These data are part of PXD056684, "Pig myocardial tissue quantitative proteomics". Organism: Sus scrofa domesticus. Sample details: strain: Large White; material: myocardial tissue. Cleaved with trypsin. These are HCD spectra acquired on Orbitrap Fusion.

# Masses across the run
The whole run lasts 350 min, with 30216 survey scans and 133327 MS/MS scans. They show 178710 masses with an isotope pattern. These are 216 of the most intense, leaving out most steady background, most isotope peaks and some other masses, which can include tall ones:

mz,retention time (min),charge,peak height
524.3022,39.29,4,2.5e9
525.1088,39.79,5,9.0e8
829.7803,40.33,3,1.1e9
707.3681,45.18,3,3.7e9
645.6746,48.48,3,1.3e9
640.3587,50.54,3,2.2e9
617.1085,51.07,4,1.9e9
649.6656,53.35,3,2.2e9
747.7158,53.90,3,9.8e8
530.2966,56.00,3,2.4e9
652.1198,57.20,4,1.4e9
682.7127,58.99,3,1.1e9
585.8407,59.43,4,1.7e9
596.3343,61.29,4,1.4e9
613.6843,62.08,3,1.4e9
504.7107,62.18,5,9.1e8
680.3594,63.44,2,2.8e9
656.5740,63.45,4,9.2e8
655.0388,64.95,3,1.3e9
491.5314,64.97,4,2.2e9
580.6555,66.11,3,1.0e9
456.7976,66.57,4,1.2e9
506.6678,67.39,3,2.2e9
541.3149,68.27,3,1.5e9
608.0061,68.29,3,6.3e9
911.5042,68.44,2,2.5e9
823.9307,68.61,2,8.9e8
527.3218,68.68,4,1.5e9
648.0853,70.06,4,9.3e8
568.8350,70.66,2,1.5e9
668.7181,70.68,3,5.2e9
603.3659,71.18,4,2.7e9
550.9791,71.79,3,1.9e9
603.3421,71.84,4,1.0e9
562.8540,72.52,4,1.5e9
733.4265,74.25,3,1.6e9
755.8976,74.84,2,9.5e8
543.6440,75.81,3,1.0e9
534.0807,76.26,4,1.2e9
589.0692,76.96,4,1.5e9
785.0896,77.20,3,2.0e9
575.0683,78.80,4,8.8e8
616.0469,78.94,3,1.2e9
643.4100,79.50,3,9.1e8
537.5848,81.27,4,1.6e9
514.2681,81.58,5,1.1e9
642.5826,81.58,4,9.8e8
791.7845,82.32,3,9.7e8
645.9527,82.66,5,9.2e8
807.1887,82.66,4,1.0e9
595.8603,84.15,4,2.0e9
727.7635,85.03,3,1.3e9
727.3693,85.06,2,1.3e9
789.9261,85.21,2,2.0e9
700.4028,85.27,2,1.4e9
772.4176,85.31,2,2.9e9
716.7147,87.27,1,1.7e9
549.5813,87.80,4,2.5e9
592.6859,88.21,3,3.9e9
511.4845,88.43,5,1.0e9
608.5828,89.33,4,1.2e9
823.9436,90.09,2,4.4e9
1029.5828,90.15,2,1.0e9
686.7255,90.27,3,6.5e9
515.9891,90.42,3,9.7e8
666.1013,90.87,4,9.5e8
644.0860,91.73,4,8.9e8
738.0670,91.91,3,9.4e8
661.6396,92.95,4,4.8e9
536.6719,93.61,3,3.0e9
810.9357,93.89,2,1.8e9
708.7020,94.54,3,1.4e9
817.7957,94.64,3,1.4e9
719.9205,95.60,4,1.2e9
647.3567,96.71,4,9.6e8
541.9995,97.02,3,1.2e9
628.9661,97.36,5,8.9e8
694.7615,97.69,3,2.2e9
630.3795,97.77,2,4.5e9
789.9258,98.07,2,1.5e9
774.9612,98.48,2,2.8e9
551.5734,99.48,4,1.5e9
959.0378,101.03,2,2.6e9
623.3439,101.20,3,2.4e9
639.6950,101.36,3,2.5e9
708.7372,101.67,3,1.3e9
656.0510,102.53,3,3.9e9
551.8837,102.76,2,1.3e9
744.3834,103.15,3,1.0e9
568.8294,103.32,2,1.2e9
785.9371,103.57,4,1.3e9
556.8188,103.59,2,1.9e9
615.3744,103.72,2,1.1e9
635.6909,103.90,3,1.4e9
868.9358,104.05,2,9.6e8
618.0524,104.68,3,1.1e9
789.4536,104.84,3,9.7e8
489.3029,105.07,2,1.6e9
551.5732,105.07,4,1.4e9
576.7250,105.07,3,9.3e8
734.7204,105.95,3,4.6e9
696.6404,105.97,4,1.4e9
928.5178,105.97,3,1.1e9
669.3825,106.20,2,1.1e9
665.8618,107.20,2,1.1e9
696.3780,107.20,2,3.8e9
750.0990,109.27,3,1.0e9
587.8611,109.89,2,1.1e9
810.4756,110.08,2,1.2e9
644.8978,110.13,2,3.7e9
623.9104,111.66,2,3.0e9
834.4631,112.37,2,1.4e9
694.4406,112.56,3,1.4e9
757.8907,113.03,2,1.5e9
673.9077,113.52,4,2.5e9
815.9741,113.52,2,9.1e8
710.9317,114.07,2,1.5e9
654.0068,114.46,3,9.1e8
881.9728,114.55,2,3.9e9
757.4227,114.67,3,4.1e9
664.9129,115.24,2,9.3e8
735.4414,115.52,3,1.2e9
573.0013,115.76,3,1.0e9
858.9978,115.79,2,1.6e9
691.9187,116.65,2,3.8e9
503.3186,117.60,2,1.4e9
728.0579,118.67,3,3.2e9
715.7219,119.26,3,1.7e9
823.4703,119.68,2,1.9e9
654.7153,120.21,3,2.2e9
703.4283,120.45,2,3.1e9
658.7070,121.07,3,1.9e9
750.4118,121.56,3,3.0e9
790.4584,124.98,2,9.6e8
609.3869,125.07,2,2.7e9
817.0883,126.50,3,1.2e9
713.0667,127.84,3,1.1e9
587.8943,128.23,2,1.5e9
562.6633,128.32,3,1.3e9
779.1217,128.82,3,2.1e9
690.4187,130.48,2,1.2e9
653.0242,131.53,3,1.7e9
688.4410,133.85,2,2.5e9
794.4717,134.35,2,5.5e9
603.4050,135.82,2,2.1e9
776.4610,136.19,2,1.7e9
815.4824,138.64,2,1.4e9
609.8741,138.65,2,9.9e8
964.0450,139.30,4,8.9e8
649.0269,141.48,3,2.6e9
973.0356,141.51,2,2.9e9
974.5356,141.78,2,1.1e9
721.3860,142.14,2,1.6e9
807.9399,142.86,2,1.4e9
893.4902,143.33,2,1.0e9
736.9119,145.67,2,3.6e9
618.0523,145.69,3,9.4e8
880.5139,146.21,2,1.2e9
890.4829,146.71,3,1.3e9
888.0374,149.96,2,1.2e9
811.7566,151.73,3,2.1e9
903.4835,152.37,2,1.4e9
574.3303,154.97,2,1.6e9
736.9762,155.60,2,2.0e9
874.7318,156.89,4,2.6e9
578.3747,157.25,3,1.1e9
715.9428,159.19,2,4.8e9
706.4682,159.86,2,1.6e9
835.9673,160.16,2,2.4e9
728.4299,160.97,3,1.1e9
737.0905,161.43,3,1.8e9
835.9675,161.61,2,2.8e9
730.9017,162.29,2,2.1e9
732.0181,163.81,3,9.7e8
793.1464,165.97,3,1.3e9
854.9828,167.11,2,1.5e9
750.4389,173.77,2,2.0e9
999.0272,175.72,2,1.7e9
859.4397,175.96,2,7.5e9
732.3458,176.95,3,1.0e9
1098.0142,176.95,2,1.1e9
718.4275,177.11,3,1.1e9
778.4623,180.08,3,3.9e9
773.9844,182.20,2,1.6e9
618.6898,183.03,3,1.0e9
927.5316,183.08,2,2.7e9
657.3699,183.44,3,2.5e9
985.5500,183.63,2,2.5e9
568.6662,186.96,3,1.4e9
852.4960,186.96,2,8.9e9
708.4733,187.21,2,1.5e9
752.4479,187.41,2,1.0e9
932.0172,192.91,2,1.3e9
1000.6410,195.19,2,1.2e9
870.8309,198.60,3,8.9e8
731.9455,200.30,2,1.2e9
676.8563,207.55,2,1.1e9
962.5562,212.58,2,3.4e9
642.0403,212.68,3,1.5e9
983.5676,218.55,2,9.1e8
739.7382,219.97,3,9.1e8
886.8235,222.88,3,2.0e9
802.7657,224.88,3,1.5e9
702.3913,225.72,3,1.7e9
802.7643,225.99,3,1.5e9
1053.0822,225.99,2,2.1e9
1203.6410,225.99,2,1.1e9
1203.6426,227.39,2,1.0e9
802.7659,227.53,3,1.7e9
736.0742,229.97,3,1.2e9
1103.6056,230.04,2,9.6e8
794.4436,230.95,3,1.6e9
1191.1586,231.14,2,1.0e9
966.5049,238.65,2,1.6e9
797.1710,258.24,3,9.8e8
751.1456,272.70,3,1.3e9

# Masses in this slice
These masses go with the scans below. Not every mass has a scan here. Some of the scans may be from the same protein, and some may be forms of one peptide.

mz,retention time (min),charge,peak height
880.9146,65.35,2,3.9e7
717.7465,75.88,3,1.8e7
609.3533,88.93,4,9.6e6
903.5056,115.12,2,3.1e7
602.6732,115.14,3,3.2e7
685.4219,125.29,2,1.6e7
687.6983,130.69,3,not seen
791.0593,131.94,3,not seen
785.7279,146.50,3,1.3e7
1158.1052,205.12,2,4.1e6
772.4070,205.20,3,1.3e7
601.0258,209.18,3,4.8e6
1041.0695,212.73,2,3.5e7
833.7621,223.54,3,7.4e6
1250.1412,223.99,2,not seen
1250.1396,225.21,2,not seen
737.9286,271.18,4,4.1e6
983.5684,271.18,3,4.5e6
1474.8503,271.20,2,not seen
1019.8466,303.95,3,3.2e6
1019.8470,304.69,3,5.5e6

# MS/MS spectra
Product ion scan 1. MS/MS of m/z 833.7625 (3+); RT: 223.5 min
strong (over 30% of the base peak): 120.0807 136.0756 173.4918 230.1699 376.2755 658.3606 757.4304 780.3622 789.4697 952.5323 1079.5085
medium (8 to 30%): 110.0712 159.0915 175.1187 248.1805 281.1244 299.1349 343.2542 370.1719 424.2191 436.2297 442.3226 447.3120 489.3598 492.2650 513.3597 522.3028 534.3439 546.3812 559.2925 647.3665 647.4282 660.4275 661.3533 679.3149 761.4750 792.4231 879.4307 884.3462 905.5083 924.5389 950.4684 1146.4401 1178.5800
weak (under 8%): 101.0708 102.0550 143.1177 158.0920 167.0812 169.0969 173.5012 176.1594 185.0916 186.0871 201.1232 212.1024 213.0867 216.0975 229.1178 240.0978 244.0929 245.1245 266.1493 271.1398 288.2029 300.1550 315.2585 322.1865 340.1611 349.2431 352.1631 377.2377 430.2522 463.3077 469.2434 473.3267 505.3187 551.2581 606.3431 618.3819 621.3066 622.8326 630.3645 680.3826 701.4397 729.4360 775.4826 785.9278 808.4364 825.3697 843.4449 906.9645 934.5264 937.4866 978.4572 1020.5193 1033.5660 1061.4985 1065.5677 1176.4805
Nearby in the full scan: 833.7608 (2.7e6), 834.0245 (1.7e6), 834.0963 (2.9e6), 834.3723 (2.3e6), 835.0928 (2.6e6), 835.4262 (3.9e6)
Proposed sequence: [TMT6plex]-LVAFEYPSNAVEAVTQDNFR - 0.99
Annotation:
789.4697	b5
952.5323	b6
230.1699	cleaved tag
136.0756	imm Y
780.3622	y6
120.0807	imm F
1079.5085	y9
513.3597	b3
950.4684	y8
175.1187	y1
660.4275	b4
370.1719	internal PSNA
436.2297	y3
299.1349	internal PSN
442.3226	b2
879.4307	y7
343.2542	b1
1178.5800	y10
924.5389	a6
281.1244	internal PSN-H2O
679.3149	y5
761.4750	a5
315.2585	a1
551.2581	y4
300.1550	internal AVE
102.0550	imm E
158.0920	y1-NH3
1061.4985	y9-H2O
322.1865	y2
101.0708	imm Q
934.5264	b6-H2O
340.1611	y5++
469.2434	internal PSNAV

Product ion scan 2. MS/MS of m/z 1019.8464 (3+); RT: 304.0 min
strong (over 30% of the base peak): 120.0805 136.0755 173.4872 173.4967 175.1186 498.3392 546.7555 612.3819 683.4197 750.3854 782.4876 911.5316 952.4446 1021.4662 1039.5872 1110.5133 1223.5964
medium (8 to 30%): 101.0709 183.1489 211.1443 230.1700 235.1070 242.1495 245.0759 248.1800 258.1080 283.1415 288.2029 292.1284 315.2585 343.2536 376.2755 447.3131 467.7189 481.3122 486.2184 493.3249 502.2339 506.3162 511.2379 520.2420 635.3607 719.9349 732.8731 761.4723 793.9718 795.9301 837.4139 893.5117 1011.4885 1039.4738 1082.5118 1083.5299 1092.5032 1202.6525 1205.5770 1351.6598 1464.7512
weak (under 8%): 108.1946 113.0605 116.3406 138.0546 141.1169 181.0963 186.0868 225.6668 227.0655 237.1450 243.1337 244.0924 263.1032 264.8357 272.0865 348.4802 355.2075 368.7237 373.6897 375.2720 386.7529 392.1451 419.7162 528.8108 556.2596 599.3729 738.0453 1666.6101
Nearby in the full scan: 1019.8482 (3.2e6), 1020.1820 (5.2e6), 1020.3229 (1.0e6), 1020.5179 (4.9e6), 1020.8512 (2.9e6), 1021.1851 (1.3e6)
Proposed sequence: [TMT6plex]-IYEDSDSALQLEDFYQEVANPLLR - 0.99
Annotation:
498.3392	y4
1110.5133	b8
683.4197	y6
612.3819	y5
175.1186	y1
911.5316	y8
750.3854	b4
782.4876	y7
136.0755	imm Y
1223.5964	b9
120.0805	imm F
1039.5872	y9
1021.4662	b7-H2O
952.4446	b6
343.2536	b1
1039.4738	b7
230.1700	cleaved tag
242.1495	internal LQ
635.3607	b3
1202.6525	y10
1092.5032	b8-H2O
481.3122	y4-NH3
288.2029	y2
520.2420	internal YQEV
732.8731	y12++
506.3162	b2
258.1080	internal QE
292.1284	internal YQ
837.4139	b5
283.1415	internal ANP
486.2184	internal QLED
1351.6598	b10
893.5117	y8-H2O
211.1443	internal PL
245.0759	internal ED
183.1489	internal PL-CO
315.2585	a1
1205.5770	b9-H2O
1011.4885	a7
1082.5118	a8
1464.7512	b11
235.1070	internal DF-CO
101.0709	imm Q
392.1451	internal EDF
243.1337	internal LE
227.0655	internal ED-H2O
263.1032	internal DF
186.0868	internal AN

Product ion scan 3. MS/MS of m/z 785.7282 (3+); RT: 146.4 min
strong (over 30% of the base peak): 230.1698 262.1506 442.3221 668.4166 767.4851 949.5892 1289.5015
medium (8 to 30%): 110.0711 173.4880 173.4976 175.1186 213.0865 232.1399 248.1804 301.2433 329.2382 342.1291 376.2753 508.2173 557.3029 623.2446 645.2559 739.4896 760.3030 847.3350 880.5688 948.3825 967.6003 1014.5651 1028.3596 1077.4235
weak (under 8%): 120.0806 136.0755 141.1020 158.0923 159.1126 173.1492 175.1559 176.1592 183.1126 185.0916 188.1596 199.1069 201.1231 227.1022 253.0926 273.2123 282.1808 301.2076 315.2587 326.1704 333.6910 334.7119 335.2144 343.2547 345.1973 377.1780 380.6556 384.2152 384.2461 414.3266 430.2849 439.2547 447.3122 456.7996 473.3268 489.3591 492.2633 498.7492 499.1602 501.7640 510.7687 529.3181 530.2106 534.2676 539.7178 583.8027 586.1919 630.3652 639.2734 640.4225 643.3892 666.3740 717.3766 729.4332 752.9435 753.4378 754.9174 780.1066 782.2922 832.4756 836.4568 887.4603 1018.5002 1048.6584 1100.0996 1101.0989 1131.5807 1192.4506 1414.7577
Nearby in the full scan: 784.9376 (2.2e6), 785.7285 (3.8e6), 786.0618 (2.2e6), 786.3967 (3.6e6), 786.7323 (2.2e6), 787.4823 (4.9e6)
Proposed sequence: [TMT6plex]-VLPEVLSVPDETSHDMDSR - 0.99
Annotation:
668.4166	b4
767.4851	b5
262.1506	y2
442.3221	b2
230.1698	cleaved tag
949.5892	b7-H2O
1289.5015	y11
329.2382	b1
967.6003	b7
880.5688	b6
175.1186	y1
110.0711	imm H
1077.4235	y9
739.4896	a5
508.2173	y4
213.0865	internal PD
847.3350	y7
948.3825	y8
760.3030	y6
645.2559	y11++
301.2433	a1
623.2446	y5
342.1291	internal PDE
185.0916	internal PD-CO
326.1704	internal PEV
227.1022	internal PE
1192.4506	y10
640.4225	a4
499.1602	internal HDMD
183.1126	internal LS-H2O
1048.6584	b8-H2O
158.0923	y1-NH3
201.1231	internal LS
199.1069	internal PE-CO
530.2106	y9-H2O++
380.6556	y6++
253.0926	internal HD
439.2547	internal LPEV
414.3266	a2
377.1780	y3

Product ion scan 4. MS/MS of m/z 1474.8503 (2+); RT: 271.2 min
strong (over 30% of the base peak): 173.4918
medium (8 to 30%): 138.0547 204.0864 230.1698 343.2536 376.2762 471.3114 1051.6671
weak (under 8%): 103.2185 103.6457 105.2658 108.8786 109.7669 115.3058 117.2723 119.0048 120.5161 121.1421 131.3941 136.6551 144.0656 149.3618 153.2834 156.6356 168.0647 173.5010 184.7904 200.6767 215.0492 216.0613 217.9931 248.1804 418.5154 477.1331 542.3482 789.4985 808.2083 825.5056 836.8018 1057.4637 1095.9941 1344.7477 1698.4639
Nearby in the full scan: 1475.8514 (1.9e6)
Proposed sequence: [TMT6plex]-IQAPSVILPLPGQSVDQLC[Carbamidomethyl]VDLK[TMT6plex] - 0.90
Annotation:
230.1698	cleaved tag
471.3114	b2
376.2762	y1
343.2536	b1
1051.6671	b8
825.5056	b6
542.3482	b3

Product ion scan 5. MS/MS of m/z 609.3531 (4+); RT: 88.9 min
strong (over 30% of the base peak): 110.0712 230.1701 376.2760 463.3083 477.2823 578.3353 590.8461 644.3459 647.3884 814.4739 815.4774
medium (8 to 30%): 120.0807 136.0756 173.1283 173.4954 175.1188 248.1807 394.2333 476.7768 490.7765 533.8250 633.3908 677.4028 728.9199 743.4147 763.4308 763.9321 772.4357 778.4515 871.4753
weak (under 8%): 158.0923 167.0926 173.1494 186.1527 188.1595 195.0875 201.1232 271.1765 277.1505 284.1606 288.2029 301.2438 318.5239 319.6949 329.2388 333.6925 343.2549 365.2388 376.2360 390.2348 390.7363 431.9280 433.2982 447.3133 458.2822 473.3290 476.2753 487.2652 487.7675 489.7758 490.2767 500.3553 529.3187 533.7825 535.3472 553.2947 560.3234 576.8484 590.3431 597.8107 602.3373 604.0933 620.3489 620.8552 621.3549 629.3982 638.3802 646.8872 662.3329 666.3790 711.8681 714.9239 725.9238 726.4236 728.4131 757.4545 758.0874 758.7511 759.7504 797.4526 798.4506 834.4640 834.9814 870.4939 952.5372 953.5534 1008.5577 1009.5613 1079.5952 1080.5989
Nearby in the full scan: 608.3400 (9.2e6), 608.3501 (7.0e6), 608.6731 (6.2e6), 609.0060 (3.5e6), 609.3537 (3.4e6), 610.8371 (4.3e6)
Proposed sequence: [TMT6plex]-HK[TMT6plex]NDINIYSLTVDSK[TMT6plex] - 0.99
Annotation:
590.8461	b6++
578.3353	y3
110.0712	imm H
230.1701	cleaved tag
647.3884	b7++
477.2823	b4++
463.3083	y2
376.2760	y1
763.9321	b9-H2O++ iso1
763.4308	b9-H2O++
136.0756	imm Y
728.9199	b8++
173.1283	internal SL-CO
677.4028	y4
533.8250	b5++
772.4357	b9++
394.2333	b6+++
778.4515	y5
870.4939	b11-H2O++
318.5239	b4+++
560.3234	y3-H2O
638.3802	b7-H2O++
201.1232	internal SL
953.5534	b4
431.9280	b7+++

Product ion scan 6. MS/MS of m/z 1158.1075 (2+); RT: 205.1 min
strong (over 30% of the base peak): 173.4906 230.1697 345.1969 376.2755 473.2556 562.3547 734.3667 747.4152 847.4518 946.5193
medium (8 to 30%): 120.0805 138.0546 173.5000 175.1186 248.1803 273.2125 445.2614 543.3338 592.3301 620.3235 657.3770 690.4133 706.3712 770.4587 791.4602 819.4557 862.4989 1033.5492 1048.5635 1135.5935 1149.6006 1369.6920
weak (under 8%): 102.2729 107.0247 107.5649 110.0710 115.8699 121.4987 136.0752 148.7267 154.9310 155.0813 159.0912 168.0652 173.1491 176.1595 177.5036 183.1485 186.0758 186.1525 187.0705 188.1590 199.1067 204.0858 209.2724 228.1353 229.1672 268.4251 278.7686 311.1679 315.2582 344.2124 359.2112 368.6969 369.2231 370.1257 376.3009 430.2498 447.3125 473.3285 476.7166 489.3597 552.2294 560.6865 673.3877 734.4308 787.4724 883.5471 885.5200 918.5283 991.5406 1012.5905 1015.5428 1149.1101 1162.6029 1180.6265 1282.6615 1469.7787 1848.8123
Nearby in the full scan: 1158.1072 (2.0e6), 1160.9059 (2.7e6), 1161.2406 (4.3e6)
Proposed sequence: [TMT6plex]-DQFNLVSFSGEATQWK[TMT6plex] - 0.99
Annotation:
230.1697	cleaved tag
734.3667	b4
376.2755	y1
847.4518	b5
345.1969	b1
946.5193	b6
562.3547	y2
473.2556	b2
819.4557	a5
620.3235	b3
592.3301	a3
791.4602	y4
690.4133	y3
1033.5492	b7
1048.5635	y7
862.4989	y5
1135.5935	y8
1149.6006	p-NH3++
706.3712	a4
1369.6920	y10
445.2614	a2
120.0805	imm F
1162.6029	b8-H2O
159.0912	imm W
1015.5428	b7-H2O
1282.6615	y9
918.5283	a6
673.3877	y3-NH3
1180.6265	b8
991.5406	y6
1149.1101	p-H2O++
228.1353	internal NL
187.0705	internal GE

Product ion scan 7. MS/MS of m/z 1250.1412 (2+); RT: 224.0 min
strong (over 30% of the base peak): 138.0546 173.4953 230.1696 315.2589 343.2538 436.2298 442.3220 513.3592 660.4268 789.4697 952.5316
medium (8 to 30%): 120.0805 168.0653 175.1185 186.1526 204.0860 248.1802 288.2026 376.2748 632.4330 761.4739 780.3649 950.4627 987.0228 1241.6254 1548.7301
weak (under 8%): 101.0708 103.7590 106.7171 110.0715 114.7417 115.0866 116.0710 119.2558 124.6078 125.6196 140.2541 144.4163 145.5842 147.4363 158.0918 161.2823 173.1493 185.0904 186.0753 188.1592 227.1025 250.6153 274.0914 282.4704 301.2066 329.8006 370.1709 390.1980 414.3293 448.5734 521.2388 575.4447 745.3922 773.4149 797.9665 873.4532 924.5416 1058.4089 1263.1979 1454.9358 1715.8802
The same neutral mass as scan 1, at another charge and at about the same time. Shared peaks include that scan's b3, b4, b5, b6, y1, y3, y6 and y8.
Proposed sequence: [TMT6plex]-LVAFEYPSNAVEAVTQDNFR - 0.99
Annotation:
230.1696	cleaved tag
343.2538	b1
789.4697	b5
442.3220	b2
513.3592	b3
660.4268	b4
436.2298	y3
315.2589	a1
952.5316	b6
632.4330	a4
175.1185	y1
120.0805	imm F
950.4627	y8
761.4739	a5
780.3649	y6
1241.6254	p-NH3++
414.3293	a2
924.5416	a6
370.1709	internal PSNA
185.0904	internal PS
158.0918	y1-NH3
101.0708	imm Q

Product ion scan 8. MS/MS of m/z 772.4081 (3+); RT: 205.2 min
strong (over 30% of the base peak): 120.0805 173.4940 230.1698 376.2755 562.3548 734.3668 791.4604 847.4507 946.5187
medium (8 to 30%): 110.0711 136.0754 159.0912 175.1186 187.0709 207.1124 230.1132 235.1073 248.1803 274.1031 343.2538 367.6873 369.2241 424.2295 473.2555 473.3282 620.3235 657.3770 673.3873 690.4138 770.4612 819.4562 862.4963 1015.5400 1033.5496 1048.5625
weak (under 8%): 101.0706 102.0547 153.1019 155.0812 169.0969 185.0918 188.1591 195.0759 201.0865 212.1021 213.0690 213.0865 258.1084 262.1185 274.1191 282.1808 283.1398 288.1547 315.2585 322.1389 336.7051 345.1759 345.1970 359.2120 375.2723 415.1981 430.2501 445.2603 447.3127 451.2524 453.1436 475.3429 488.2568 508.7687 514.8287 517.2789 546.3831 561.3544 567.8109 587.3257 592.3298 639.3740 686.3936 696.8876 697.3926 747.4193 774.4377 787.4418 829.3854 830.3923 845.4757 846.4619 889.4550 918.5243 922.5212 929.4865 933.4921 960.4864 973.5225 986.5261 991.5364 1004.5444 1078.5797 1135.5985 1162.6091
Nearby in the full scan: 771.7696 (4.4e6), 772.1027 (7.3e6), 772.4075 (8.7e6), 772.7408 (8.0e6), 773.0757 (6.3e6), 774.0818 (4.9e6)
Same neutral mass as scan 6, in a different charge state and at about the same time. The peaks in common include that scan's y1, y2, y3, y4, y5, y6, y7 and y8.
Proposed sequence: [TMT6plex]-DQFNLVSFSGEATQWK[TMT6plex] - 0.99
Annotation:
734.3668	b4
376.2755	y1
562.3548	y2
847.4507	b5
120.0805	imm F
230.1698	cleaved tag
946.5187	b6
791.4604	y4
1015.5400	b7-H2O
473.2555	b2
620.3235	b3
690.4138	y3
1033.5496	b7
819.4562	a5
862.4963	y5
207.1124	internal SF-CO
673.3873	y3-NH3
274.1031	internal SGE
235.1073	internal SF
1048.5625	y7
159.0912	imm W
230.1132	internal TQ
187.0709	internal GE
918.5243	a6
991.5364	y6
592.3298	a3
345.1970	b1
201.0865	internal EA
845.4757	y5-NH3
1162.6091	b8-H2O
102.0547	imm E
1135.5985	y8
929.4865	b6-NH3
101.0706	imm Q
973.5225	y6-H2O
262.1185	internal FN
445.2603	a2
212.1021	internal TQ-H2O
322.1389	internal SFS
258.1084	internal GEA
774.4377	y4-NH3

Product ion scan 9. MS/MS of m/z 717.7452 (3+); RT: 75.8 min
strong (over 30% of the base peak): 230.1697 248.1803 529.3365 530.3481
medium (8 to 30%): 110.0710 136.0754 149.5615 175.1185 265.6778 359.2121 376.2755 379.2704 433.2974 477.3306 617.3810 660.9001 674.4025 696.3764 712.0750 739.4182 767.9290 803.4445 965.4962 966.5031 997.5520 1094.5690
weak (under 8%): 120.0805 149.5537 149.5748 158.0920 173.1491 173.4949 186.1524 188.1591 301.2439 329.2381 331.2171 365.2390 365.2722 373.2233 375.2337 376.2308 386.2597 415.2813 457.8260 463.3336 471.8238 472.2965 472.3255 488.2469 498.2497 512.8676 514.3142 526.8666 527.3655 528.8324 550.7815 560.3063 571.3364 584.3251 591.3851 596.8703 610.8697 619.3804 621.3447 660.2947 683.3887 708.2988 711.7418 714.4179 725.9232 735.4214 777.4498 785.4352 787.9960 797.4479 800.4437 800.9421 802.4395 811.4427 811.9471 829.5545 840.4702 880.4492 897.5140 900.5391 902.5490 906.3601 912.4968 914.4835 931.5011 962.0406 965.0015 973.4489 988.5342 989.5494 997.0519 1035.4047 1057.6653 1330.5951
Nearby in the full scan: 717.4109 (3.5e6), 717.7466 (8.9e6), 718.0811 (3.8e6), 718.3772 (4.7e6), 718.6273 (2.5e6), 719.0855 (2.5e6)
Proposed sequence: [TMT6plex]-ELK[TMT6plex]LDYQEGSPGK[TMT6plex] - 0.99
Annotation:
230.1697	cleaved tag
529.3365	b5++
530.3481	y3
376.2755	y1
674.4025	y5
359.2121	b1
803.4445	y6
136.0754	imm Y
1094.5690	y8
433.2974	y2
712.0750	p-NH3+++
739.4182	b8++
767.9290	b9++
265.6778	y3++
617.3810	y4
610.8697	b6++
415.2813	b3++
811.9471	b10++ iso1
331.2171	a1
1057.6653	b5
711.7418	p-H2O+++
931.5011	y7
802.4395	b10-H2O++
914.4835	y7-NH3
472.2965	b2
785.4352	y6-H2O
840.4702	y11++
829.5545	b3
811.4427	b10++
472.3255	b4++ iso1
471.8238	b4++

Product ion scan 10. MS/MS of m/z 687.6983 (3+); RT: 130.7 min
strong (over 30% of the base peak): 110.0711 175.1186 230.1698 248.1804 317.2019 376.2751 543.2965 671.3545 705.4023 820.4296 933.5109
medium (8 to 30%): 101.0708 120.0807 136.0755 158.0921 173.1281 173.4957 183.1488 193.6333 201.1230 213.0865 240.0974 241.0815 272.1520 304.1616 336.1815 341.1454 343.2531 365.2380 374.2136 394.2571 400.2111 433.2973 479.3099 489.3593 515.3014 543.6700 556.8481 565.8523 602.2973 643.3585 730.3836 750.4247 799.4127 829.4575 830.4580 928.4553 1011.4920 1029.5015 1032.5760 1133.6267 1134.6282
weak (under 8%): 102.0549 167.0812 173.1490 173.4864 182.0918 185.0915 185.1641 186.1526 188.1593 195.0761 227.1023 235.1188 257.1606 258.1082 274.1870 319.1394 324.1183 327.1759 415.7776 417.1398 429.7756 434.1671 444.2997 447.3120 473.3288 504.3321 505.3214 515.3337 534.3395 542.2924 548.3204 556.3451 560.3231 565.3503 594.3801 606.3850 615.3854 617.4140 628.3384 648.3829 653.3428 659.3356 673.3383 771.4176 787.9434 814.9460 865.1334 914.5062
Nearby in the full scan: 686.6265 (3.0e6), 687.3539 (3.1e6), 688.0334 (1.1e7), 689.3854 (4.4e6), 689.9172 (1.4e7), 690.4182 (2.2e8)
Proposed sequence: [TMT6plex]-SPEQQETVLDGNFIVR - 0.99
Annotation:
230.1698	cleaved tag
543.2965	b3
671.3545	b4
705.4023	y6
933.5109	y8
820.4296	y7
175.1186	y1
317.2019	b1
120.0807	imm F
799.4127	b5
1011.4920	b7-H2O
1032.5760	y9
101.0708	imm Q
928.4553	b6
643.3585	a4
1134.6282	y10 iso1
158.0921	y1-NH3
1029.5015	b7
515.3014	a3
1133.6267	y10
274.1870	y2
653.3428	b4-H2O
102.0549	imm E
771.4176	a5
434.1671	internal DGNF
319.1394	internal GNF
534.3395	y4
257.1606	y2-NH3
648.3829	y5

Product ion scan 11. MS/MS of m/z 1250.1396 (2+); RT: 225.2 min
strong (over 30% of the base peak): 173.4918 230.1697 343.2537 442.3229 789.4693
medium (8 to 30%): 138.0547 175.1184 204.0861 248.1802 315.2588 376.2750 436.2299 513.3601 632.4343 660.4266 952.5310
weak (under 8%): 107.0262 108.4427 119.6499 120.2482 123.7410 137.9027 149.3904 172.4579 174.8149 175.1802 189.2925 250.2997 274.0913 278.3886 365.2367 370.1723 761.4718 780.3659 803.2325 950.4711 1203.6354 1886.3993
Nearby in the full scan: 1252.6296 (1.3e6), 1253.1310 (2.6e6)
The same neutral mass as scan 1, at another charge, but 2 min later. The peaks in common include that scan's b3, b4, b5, b6, y1, y3, y6 and y8.
Proposed sequence: [TMT6plex]-LVAFEYPSNAVEAVTQDNFR - 0.99
Annotation:
230.1697	cleaved tag
343.2537	b1
442.3229	b2
789.4693	b5
513.3601	b3
315.2588	a1
436.2299	y3
660.4266	b4
952.5310	b6
175.1184	y1
632.4343	a4
761.4718	a5
780.3659	y6
370.1723	internal PSNA
950.4711	y8

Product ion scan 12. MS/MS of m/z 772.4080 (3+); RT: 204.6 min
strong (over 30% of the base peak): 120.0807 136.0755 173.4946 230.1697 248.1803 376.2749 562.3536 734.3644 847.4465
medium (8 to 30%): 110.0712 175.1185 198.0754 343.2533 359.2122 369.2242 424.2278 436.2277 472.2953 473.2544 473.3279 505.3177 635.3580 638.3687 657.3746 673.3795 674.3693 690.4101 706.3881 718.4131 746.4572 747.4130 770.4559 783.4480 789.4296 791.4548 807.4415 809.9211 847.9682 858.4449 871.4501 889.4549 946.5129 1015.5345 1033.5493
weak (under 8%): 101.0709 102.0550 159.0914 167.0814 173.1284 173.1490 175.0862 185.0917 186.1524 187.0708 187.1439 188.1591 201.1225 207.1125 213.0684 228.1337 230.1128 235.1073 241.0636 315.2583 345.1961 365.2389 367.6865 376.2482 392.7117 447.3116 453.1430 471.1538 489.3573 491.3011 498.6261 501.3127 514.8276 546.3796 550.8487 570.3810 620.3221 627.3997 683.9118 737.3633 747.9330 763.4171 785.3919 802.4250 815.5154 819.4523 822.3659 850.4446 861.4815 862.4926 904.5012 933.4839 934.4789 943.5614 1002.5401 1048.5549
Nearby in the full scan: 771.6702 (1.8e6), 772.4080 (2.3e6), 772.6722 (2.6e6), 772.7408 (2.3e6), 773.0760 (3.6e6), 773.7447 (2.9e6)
The same precursor as scan 8. Shared peaks include that scan's b6, b7, y1, y2, y3, y4, y5 and y7.
Proposed sequence: [TMT6plex]-DQFNLVSFSGEATQWK[TMT6plex] - 0.99
Annotation:
376.2749	y1
230.1697	cleaved tag
120.0807	imm F
734.3644	b4
847.4465	b5
562.3536	y2
946.5129	b6
791.4548	y4
473.2544	b2
1015.5345	b7-H2O
673.3795	y3-NH3
690.4101	y3
1033.5493	b7
159.0914	imm W
102.0550	imm E
862.4926	y5
345.1961	b1
819.4523	a5
620.3221	b3
101.0709	imm Q
1048.5549	y7

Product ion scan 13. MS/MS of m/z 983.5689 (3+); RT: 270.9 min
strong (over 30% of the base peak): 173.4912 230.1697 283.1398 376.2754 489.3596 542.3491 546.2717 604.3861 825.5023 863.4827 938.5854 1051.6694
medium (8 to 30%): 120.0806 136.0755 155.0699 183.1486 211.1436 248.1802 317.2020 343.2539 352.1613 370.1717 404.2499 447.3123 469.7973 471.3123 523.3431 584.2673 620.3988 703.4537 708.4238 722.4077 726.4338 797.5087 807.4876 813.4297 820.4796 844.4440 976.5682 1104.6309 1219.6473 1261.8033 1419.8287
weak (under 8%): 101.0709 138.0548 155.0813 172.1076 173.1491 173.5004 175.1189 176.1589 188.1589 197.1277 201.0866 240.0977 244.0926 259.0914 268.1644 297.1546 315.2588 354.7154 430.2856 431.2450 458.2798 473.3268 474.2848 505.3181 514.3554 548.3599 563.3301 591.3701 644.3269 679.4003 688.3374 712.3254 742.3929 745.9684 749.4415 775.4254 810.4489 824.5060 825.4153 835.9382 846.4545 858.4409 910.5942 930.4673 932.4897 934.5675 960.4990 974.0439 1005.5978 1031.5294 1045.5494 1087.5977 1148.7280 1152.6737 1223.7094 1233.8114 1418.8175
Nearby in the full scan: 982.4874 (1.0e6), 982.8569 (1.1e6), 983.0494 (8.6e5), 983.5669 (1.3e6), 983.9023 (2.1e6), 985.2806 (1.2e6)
The same neutral mass as scan 4, at another charge and at about the same time. Recurring here: scan 4's b1, b2, b3, b6, b8 and y1.
Proposed sequence: [TMT6plex]-IQAPSVILPLPGQSVDQLC[Carbamidomethyl]VDLK[TMT6plex] - 0.99
Annotation:
376.2754	y1
230.1697	cleaved tag
825.5023	b6
938.5854	b7
1051.6694	b8
489.3596	y2
542.3491	b3
863.4827	y5
604.3861	y3
283.1398	internal PGQ
471.3123	b2
183.1486	internal LP-CO
726.4338	b5
703.4537	y4
1261.8033	b10
976.5682	y6
343.2539	b1
1219.6473	y8
807.4876	b6-H2O
844.4440	y13++
708.4238	b5-H2O
584.2673	internal PGQSVD
1104.6309	y7
797.5087	a6
370.1717	internal PGQS
211.1436	internal LP
315.2588	a1
910.5942	a7
1087.5977	y7-NH3
514.3554	a3
155.0813	internal PG
268.1644	internal LPG
846.4545	y5-NH3
244.0926	internal DQ
1233.8114	a10
1148.7280	b9
835.9382	y13-NH3++
297.1546	internal QAP
101.0709	imm Q
Apparently also in the isolation window: [TMT6plex]-SNDPVAFALAEMLK[TMT6plex]/2 at m/z 982.55, with b2 431.2450, b3 546.2717, y3 620.3988, b5 742.3929, y4 749.4415, b6 813.4297, y5 820.4796, b7 960.4990, b8 1031.5294, y11 1418.8175

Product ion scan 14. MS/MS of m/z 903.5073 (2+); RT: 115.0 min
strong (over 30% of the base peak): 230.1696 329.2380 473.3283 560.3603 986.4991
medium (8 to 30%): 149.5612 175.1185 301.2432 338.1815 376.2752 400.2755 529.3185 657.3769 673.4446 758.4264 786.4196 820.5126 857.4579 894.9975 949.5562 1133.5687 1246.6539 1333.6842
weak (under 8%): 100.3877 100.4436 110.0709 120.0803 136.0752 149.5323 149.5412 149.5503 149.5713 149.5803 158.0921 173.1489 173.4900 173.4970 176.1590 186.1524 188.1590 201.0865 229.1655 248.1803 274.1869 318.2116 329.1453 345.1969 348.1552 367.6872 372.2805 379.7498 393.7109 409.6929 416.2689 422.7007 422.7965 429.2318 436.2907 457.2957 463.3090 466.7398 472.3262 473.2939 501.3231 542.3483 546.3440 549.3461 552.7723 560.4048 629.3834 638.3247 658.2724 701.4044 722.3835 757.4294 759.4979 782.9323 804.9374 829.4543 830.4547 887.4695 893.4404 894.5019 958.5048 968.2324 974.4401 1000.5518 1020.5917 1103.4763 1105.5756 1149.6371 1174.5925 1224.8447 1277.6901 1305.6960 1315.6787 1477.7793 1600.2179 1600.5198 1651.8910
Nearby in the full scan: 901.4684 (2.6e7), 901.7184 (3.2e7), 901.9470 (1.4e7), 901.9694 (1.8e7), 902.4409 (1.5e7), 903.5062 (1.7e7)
Proposed sequence: [TMT6plex]-VAEQEAEFLSPK[TMT6plex] - 0.99
Annotation:
230.1696	cleaved tag
473.3283	y2
329.2380	b1
560.3603	y3
986.4991	b7
529.3185	b3
301.2432	a1
786.4196	b5
376.2752	y1
1133.5687	b8
657.3769	b4
400.2755	b2
857.4579	b6
1246.6539	b9
820.5126	y5
673.4446	y4
894.9975	p-NH3++
1333.6842	b10
949.5562	y6
758.4264	a5
1020.5917	y7
958.5048	a7
501.3231	a3
1105.5756	a8
120.0803	imm F
894.5019	p-H2O++
1315.6787	b10-H2O
1477.7793	y11
372.2805	a2
629.3834	a4
1149.6371	y8
542.3483	y3-H2O
329.1453	internal AEQ
201.0865	internal AE
1305.6960	a10
348.1552	internal AEF
1277.6901	y9

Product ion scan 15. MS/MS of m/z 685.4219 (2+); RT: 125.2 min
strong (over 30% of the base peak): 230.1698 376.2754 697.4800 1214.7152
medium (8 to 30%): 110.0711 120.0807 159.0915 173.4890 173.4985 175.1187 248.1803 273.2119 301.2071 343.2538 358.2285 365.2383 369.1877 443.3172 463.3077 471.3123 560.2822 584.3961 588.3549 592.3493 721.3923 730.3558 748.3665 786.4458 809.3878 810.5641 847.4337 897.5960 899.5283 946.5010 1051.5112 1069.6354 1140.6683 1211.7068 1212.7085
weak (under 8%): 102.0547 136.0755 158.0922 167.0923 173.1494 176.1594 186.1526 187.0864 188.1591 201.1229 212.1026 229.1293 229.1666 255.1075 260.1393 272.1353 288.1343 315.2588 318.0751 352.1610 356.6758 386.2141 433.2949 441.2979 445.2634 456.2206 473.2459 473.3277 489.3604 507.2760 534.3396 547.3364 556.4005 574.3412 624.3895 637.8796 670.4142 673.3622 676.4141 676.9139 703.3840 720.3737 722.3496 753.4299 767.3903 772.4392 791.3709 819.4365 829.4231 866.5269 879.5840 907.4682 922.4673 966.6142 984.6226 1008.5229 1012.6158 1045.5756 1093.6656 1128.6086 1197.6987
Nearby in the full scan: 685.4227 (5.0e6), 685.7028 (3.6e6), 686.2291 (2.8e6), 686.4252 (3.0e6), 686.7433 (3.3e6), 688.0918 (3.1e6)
Proposed sequence: [TMT6plex]-AGLLLLSSPNR - 0.99
Annotation:
230.1698	cleaved tag
697.4800	b5
584.3961	b4
471.3123	b3
175.1187	y1
369.1877	y3-NH3
1069.6354	y10
810.5641	b6
301.2071	b1
358.2285	b2
443.3172	a3
273.2119	a1
560.2822	y5
786.4458	y7
899.5283	y8
897.5960	b7
272.1353	y2-NH3
386.2141	y3
966.6142	b8-H2O
676.9139	p-NH3++
673.3622	y6
676.4141	p-H2O++
879.5840	b7-H2O
158.0922	y1-NH3
1012.6158	y9
556.4005	a4
456.2206	y4-NH3
984.6226	b8
473.2459	y4
Apparently also in the isolation window: [TMT6plex]-NTDTSVVVTWEESK[TMT6plex]/3 at m/z 685.03, with y1 376.2754, b2 445.2634, y2 463.3077, y3 592.3493, y4 721.3923, b5 748.3665, b6 847.4337, y5 907.4682, b7 946.5010, y6 1008.5229, b8 1045.5756

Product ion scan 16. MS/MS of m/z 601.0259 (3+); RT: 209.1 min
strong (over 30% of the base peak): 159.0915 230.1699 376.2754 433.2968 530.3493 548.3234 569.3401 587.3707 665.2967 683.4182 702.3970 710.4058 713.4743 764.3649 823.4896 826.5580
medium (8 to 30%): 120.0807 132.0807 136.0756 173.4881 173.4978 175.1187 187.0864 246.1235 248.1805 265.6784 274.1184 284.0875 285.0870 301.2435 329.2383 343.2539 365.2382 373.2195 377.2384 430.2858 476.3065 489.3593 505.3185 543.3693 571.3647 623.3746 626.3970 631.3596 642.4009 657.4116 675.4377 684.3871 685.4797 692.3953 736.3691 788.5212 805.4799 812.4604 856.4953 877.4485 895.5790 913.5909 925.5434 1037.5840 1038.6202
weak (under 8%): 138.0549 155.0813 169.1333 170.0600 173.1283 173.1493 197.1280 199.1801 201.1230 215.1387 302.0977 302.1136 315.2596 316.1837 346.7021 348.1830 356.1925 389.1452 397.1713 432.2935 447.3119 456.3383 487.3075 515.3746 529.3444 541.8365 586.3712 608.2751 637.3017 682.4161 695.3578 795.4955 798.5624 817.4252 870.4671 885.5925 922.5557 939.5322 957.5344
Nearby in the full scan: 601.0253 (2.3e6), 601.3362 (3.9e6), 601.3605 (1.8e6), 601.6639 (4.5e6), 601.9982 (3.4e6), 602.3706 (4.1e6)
Proposed sequence: [TMT6plex]-VTIGLLSWDGPGK[TMT6plex] - 0.99
Annotation:
433.2968	y2
713.4743	b5
587.3707	y4
159.0915	imm W
230.1699	cleaved tag
376.2754	y1
530.3493	y3
702.3970	y5
826.5580	b6
265.6784	y3++
430.2858	b2
685.4797	a5
895.5790	b7-H2O
329.2383	b1
913.5909	b7
543.3693	b3
246.1235	internal SW-CO
684.3871	y5-H2O
274.1184	internal SW
301.2435	a1
155.0813	internal GP
302.1136	internal WD
201.1230	internal LS
798.5624	a6
173.1283	internal LS-CO
389.1452	internal SWD
215.1387	internal TI
515.3746	a3
197.1280	internal TI-H2O
885.5925	a7
870.4671	y6-H2O

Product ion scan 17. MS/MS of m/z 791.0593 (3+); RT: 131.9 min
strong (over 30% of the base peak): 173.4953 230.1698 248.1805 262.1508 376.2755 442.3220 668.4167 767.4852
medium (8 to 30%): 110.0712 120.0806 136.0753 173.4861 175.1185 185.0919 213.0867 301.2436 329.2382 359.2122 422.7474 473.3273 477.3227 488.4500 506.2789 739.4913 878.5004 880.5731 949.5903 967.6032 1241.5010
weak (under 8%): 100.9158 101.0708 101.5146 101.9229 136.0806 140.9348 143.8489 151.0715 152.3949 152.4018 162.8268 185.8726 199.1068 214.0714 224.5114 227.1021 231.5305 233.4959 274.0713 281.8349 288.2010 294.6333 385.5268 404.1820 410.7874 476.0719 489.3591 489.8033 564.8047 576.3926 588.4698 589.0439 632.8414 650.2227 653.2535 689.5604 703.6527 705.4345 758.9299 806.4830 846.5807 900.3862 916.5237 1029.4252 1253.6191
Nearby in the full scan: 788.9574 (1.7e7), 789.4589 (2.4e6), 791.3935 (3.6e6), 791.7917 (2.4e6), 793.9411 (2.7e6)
Against scan 3, the neutral mass is about 15.99 Da heavier. The peaks in common include that scan's b1, b2, b4, b5, b6, b7, y1 and y2. Shifted by that mass, divided by the ion's charge: scan 3's y11++ to 653.2535.
Proposed sequence: [TMT6plex]-VLPEVLSVPDETSHDM[Oxidation]DSR - 0.99
Annotation:
230.1698	cleaved tag
668.4167	b4
767.4852	b5
262.1508	y2
442.3220	b2
329.2382	b1
949.5903	b7-H2O
175.1185	y1
110.0712	imm H
1241.5010	y11-CH4SO
739.4913	a5
301.2436	a1
880.5731	b6
967.6032	b7
1029.4252	y9-CH4SO
653.2535	y11++

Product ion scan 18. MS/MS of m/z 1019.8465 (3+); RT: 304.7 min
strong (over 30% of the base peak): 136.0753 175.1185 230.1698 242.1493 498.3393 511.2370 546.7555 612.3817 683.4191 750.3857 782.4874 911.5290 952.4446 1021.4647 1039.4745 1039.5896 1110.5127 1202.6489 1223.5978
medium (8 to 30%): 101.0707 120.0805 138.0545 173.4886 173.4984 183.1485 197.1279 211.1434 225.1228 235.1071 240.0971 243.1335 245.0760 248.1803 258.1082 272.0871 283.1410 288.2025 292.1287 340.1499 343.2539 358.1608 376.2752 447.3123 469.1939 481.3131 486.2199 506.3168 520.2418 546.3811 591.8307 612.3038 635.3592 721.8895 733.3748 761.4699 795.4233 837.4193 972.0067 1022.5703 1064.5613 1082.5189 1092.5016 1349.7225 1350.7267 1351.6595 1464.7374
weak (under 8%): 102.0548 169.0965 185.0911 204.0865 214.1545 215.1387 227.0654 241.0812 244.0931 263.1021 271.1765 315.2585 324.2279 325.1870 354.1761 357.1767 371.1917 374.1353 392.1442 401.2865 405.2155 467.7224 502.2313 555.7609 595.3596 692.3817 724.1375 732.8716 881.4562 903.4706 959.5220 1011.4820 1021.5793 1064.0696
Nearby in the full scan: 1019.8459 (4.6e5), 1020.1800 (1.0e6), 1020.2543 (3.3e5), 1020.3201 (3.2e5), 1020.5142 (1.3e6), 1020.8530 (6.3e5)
Same precursor as scan 2. The peaks in common include that scan's y4, y5, y6, y7, y8, y9, y10 and y12++.
Proposed sequence: [TMT6plex]-IYEDSDSALQLEDFYQEVANPLLR - 0.99
Annotation:
1110.5127	b8
498.3393	y4
683.4191	y6
952.4446	b6
612.3817	y5
750.3857	b4
911.5290	y8
175.1185	y1
1039.5896	y9
1223.5978	b9
782.4874	y7
1021.4647	b7-H2O
1039.4745	b7
136.0753	imm Y
1202.6489	y10
242.1493	internal LQ
230.1698	cleaved tag
120.0805	imm F
1092.5016	b8-H2O
343.2539	b1
520.2418	internal YQEV
506.3168	b2
635.3592	b3
481.3131	y4-NH3
292.1287	internal YQ
288.2025	y2
837.4193	b5
1082.5189	a8
283.1410	internal ANP
358.1608	internal LED
1351.6595	b10
245.0760	internal ED
211.1434	internal PL
1022.5703	y9-NH3
183.1485	internal PL-CO
243.1335	internal LE
258.1082	internal QE
101.0707	imm Q
1464.7374	b11
240.0971	internal QE-H2O
486.2199	internal QLED
1350.7267	y11 iso1
1349.7225	y11
225.1228	internal LE-H2O
340.1499	internal LED-H2O
733.3748	y12++ iso1
235.1071	internal DF-CO
214.1545	internal LQ-CO
595.3596	y5-NH3
325.1870	internal NPL
271.1765	y2-NH3
732.8716	y12++
215.1387	internal LE-CO
324.2279	internal PLL
401.2865	y3
315.2585	a1
227.0654	internal ED-H2O
371.1917	internal QLE
1021.5793	y9-H2O
102.0548	imm E
392.1442	internal EDF
1011.4820	a7
263.1021	internal DF
357.1767	internal QEV
374.1353	internal EDF-H2O

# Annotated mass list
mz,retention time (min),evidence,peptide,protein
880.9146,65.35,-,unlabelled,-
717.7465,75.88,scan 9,[TMT6plex]-ELK[TMT6plex]LDYQEGSPGK[TMT6plex],Inter-alpha-trypsin inhibitor heavy chain 4 (A0A8D1VGB0)
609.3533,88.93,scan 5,[TMT6plex]-HK[TMT6plex]NDINIYSLTVDSK[TMT6plex],Inter-alpha-trypsin inhibitor heavy chain 4 (A0A8D1VGB0)
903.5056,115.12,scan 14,[TMT6plex]-VAEQEAEFLSPK[TMT6plex],Inter-alpha-trypsin inhibitor heavy chain 4 (A0A8D1VGB0)
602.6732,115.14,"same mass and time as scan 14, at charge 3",[TMT6plex]-VAEQEAEFLSPK[TMT6plex],Inter-alpha-trypsin inhibitor heavy chain 4 (A0A8D1VGB0)
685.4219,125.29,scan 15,[TMT6plex]-AGLLLLSSPNR,Inter-alpha-trypsin inhibitor heavy chain 4 (A0A8D1VGB0)
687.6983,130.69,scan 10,[TMT6plex]-SPEQQETVLDGNFIVR,Inter-alpha-trypsin inhibitor heavy chain 4 (A0A8D1VGB0)
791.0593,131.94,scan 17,[TMT6plex]-VLPEVLSVPDETSHDM[Oxidation]DSR,Inter-alpha-trypsin inhibitor heavy chain 4 (A0A8D1VGB0)
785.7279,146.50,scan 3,[TMT6plex]-VLPEVLSVPDETSHDMDSR,Inter-alpha-trypsin inhibitor heavy chain 4 (A0A8D1VGB0)
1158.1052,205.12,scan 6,[TMT6plex]-DQFNLVSFSGEATQWK[TMT6plex],Inter-alpha-trypsin inhibitor heavy chain 4 (A0A8D1VGB0)
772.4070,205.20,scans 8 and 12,[TMT6plex]-DQFNLVSFSGEATQWK[TMT6plex],Inter-alpha-trypsin inhibitor heavy chain 4 (A0A8D1VGB0)
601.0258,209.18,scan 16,[TMT6plex]-VTIGLLSWDGPGK[TMT6plex],Inter-alpha-trypsin inhibitor heavy chain 4 (A0A8D1VGB0)
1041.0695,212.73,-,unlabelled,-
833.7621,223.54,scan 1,[TMT6plex]-LVAFEYPSNAVEAVTQDNFR,Inter-alpha-trypsin inhibitor heavy chain 4 (A0A8D1VGB0)
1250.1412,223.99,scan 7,[TMT6plex]-LVAFEYPSNAVEAVTQDNFR,Inter-alpha-trypsin inhibitor heavy chain 4 (A0A8D1VGB0)
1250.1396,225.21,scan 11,[TMT6plex]-LVAFEYPSNAVEAVTQDNFR,Inter-alpha-trypsin inhibitor heavy chain 4 (A0A8D1VGB0)
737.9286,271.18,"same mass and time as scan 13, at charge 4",[TMT6plex]-IQAPSVILPLPGQSVDQLC[Carbamidomethyl]VDLK[TMT6plex],Inter-alpha-trypsin inhibitor heavy chain 4 (A0A8D1VGB0)
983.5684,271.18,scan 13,[TMT6plex]-IQAPSVILPLPGQSVDQLC[Carbamidomethyl]VDLK[TMT6plex],Inter-alpha-trypsin inhibitor heavy chain 4 (A0A8D1VGB0)
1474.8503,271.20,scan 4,[TMT6plex]-IQAPSVILPLPGQSVDQLC[Carbamidomethyl]VDLK[TMT6plex],Inter-alpha-trypsin inhibitor heavy chain 4 (A0A8D1VGB0)
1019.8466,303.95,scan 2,[TMT6plex]-IYEDSDSALQLEDFYQEVANPLLR,Inter-alpha-trypsin inhibitor heavy chain 4 (A0A8D1VGB0)
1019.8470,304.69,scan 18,[TMT6plex]-IYEDSDSALQLEDFYQEVANPLLR,Inter-alpha-trypsin inhibitor heavy chain 4 (A0A8D1VGB0)

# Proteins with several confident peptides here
- Scans 1, 2, 3, 4, 5, 6, 7, 8, 9, 10, 11, 12, 13, 14, 15, 16, 17 and 18: 11 peptides of Inter-alpha-trypsin inhibitor heavy chain 4 (A0A8D1VGB0). These scans cover residues 106-120, 302-317, 385-400, 517-560, 603-614, 744-762, 775-797, 878-901 and 955-967 of its 976 residues.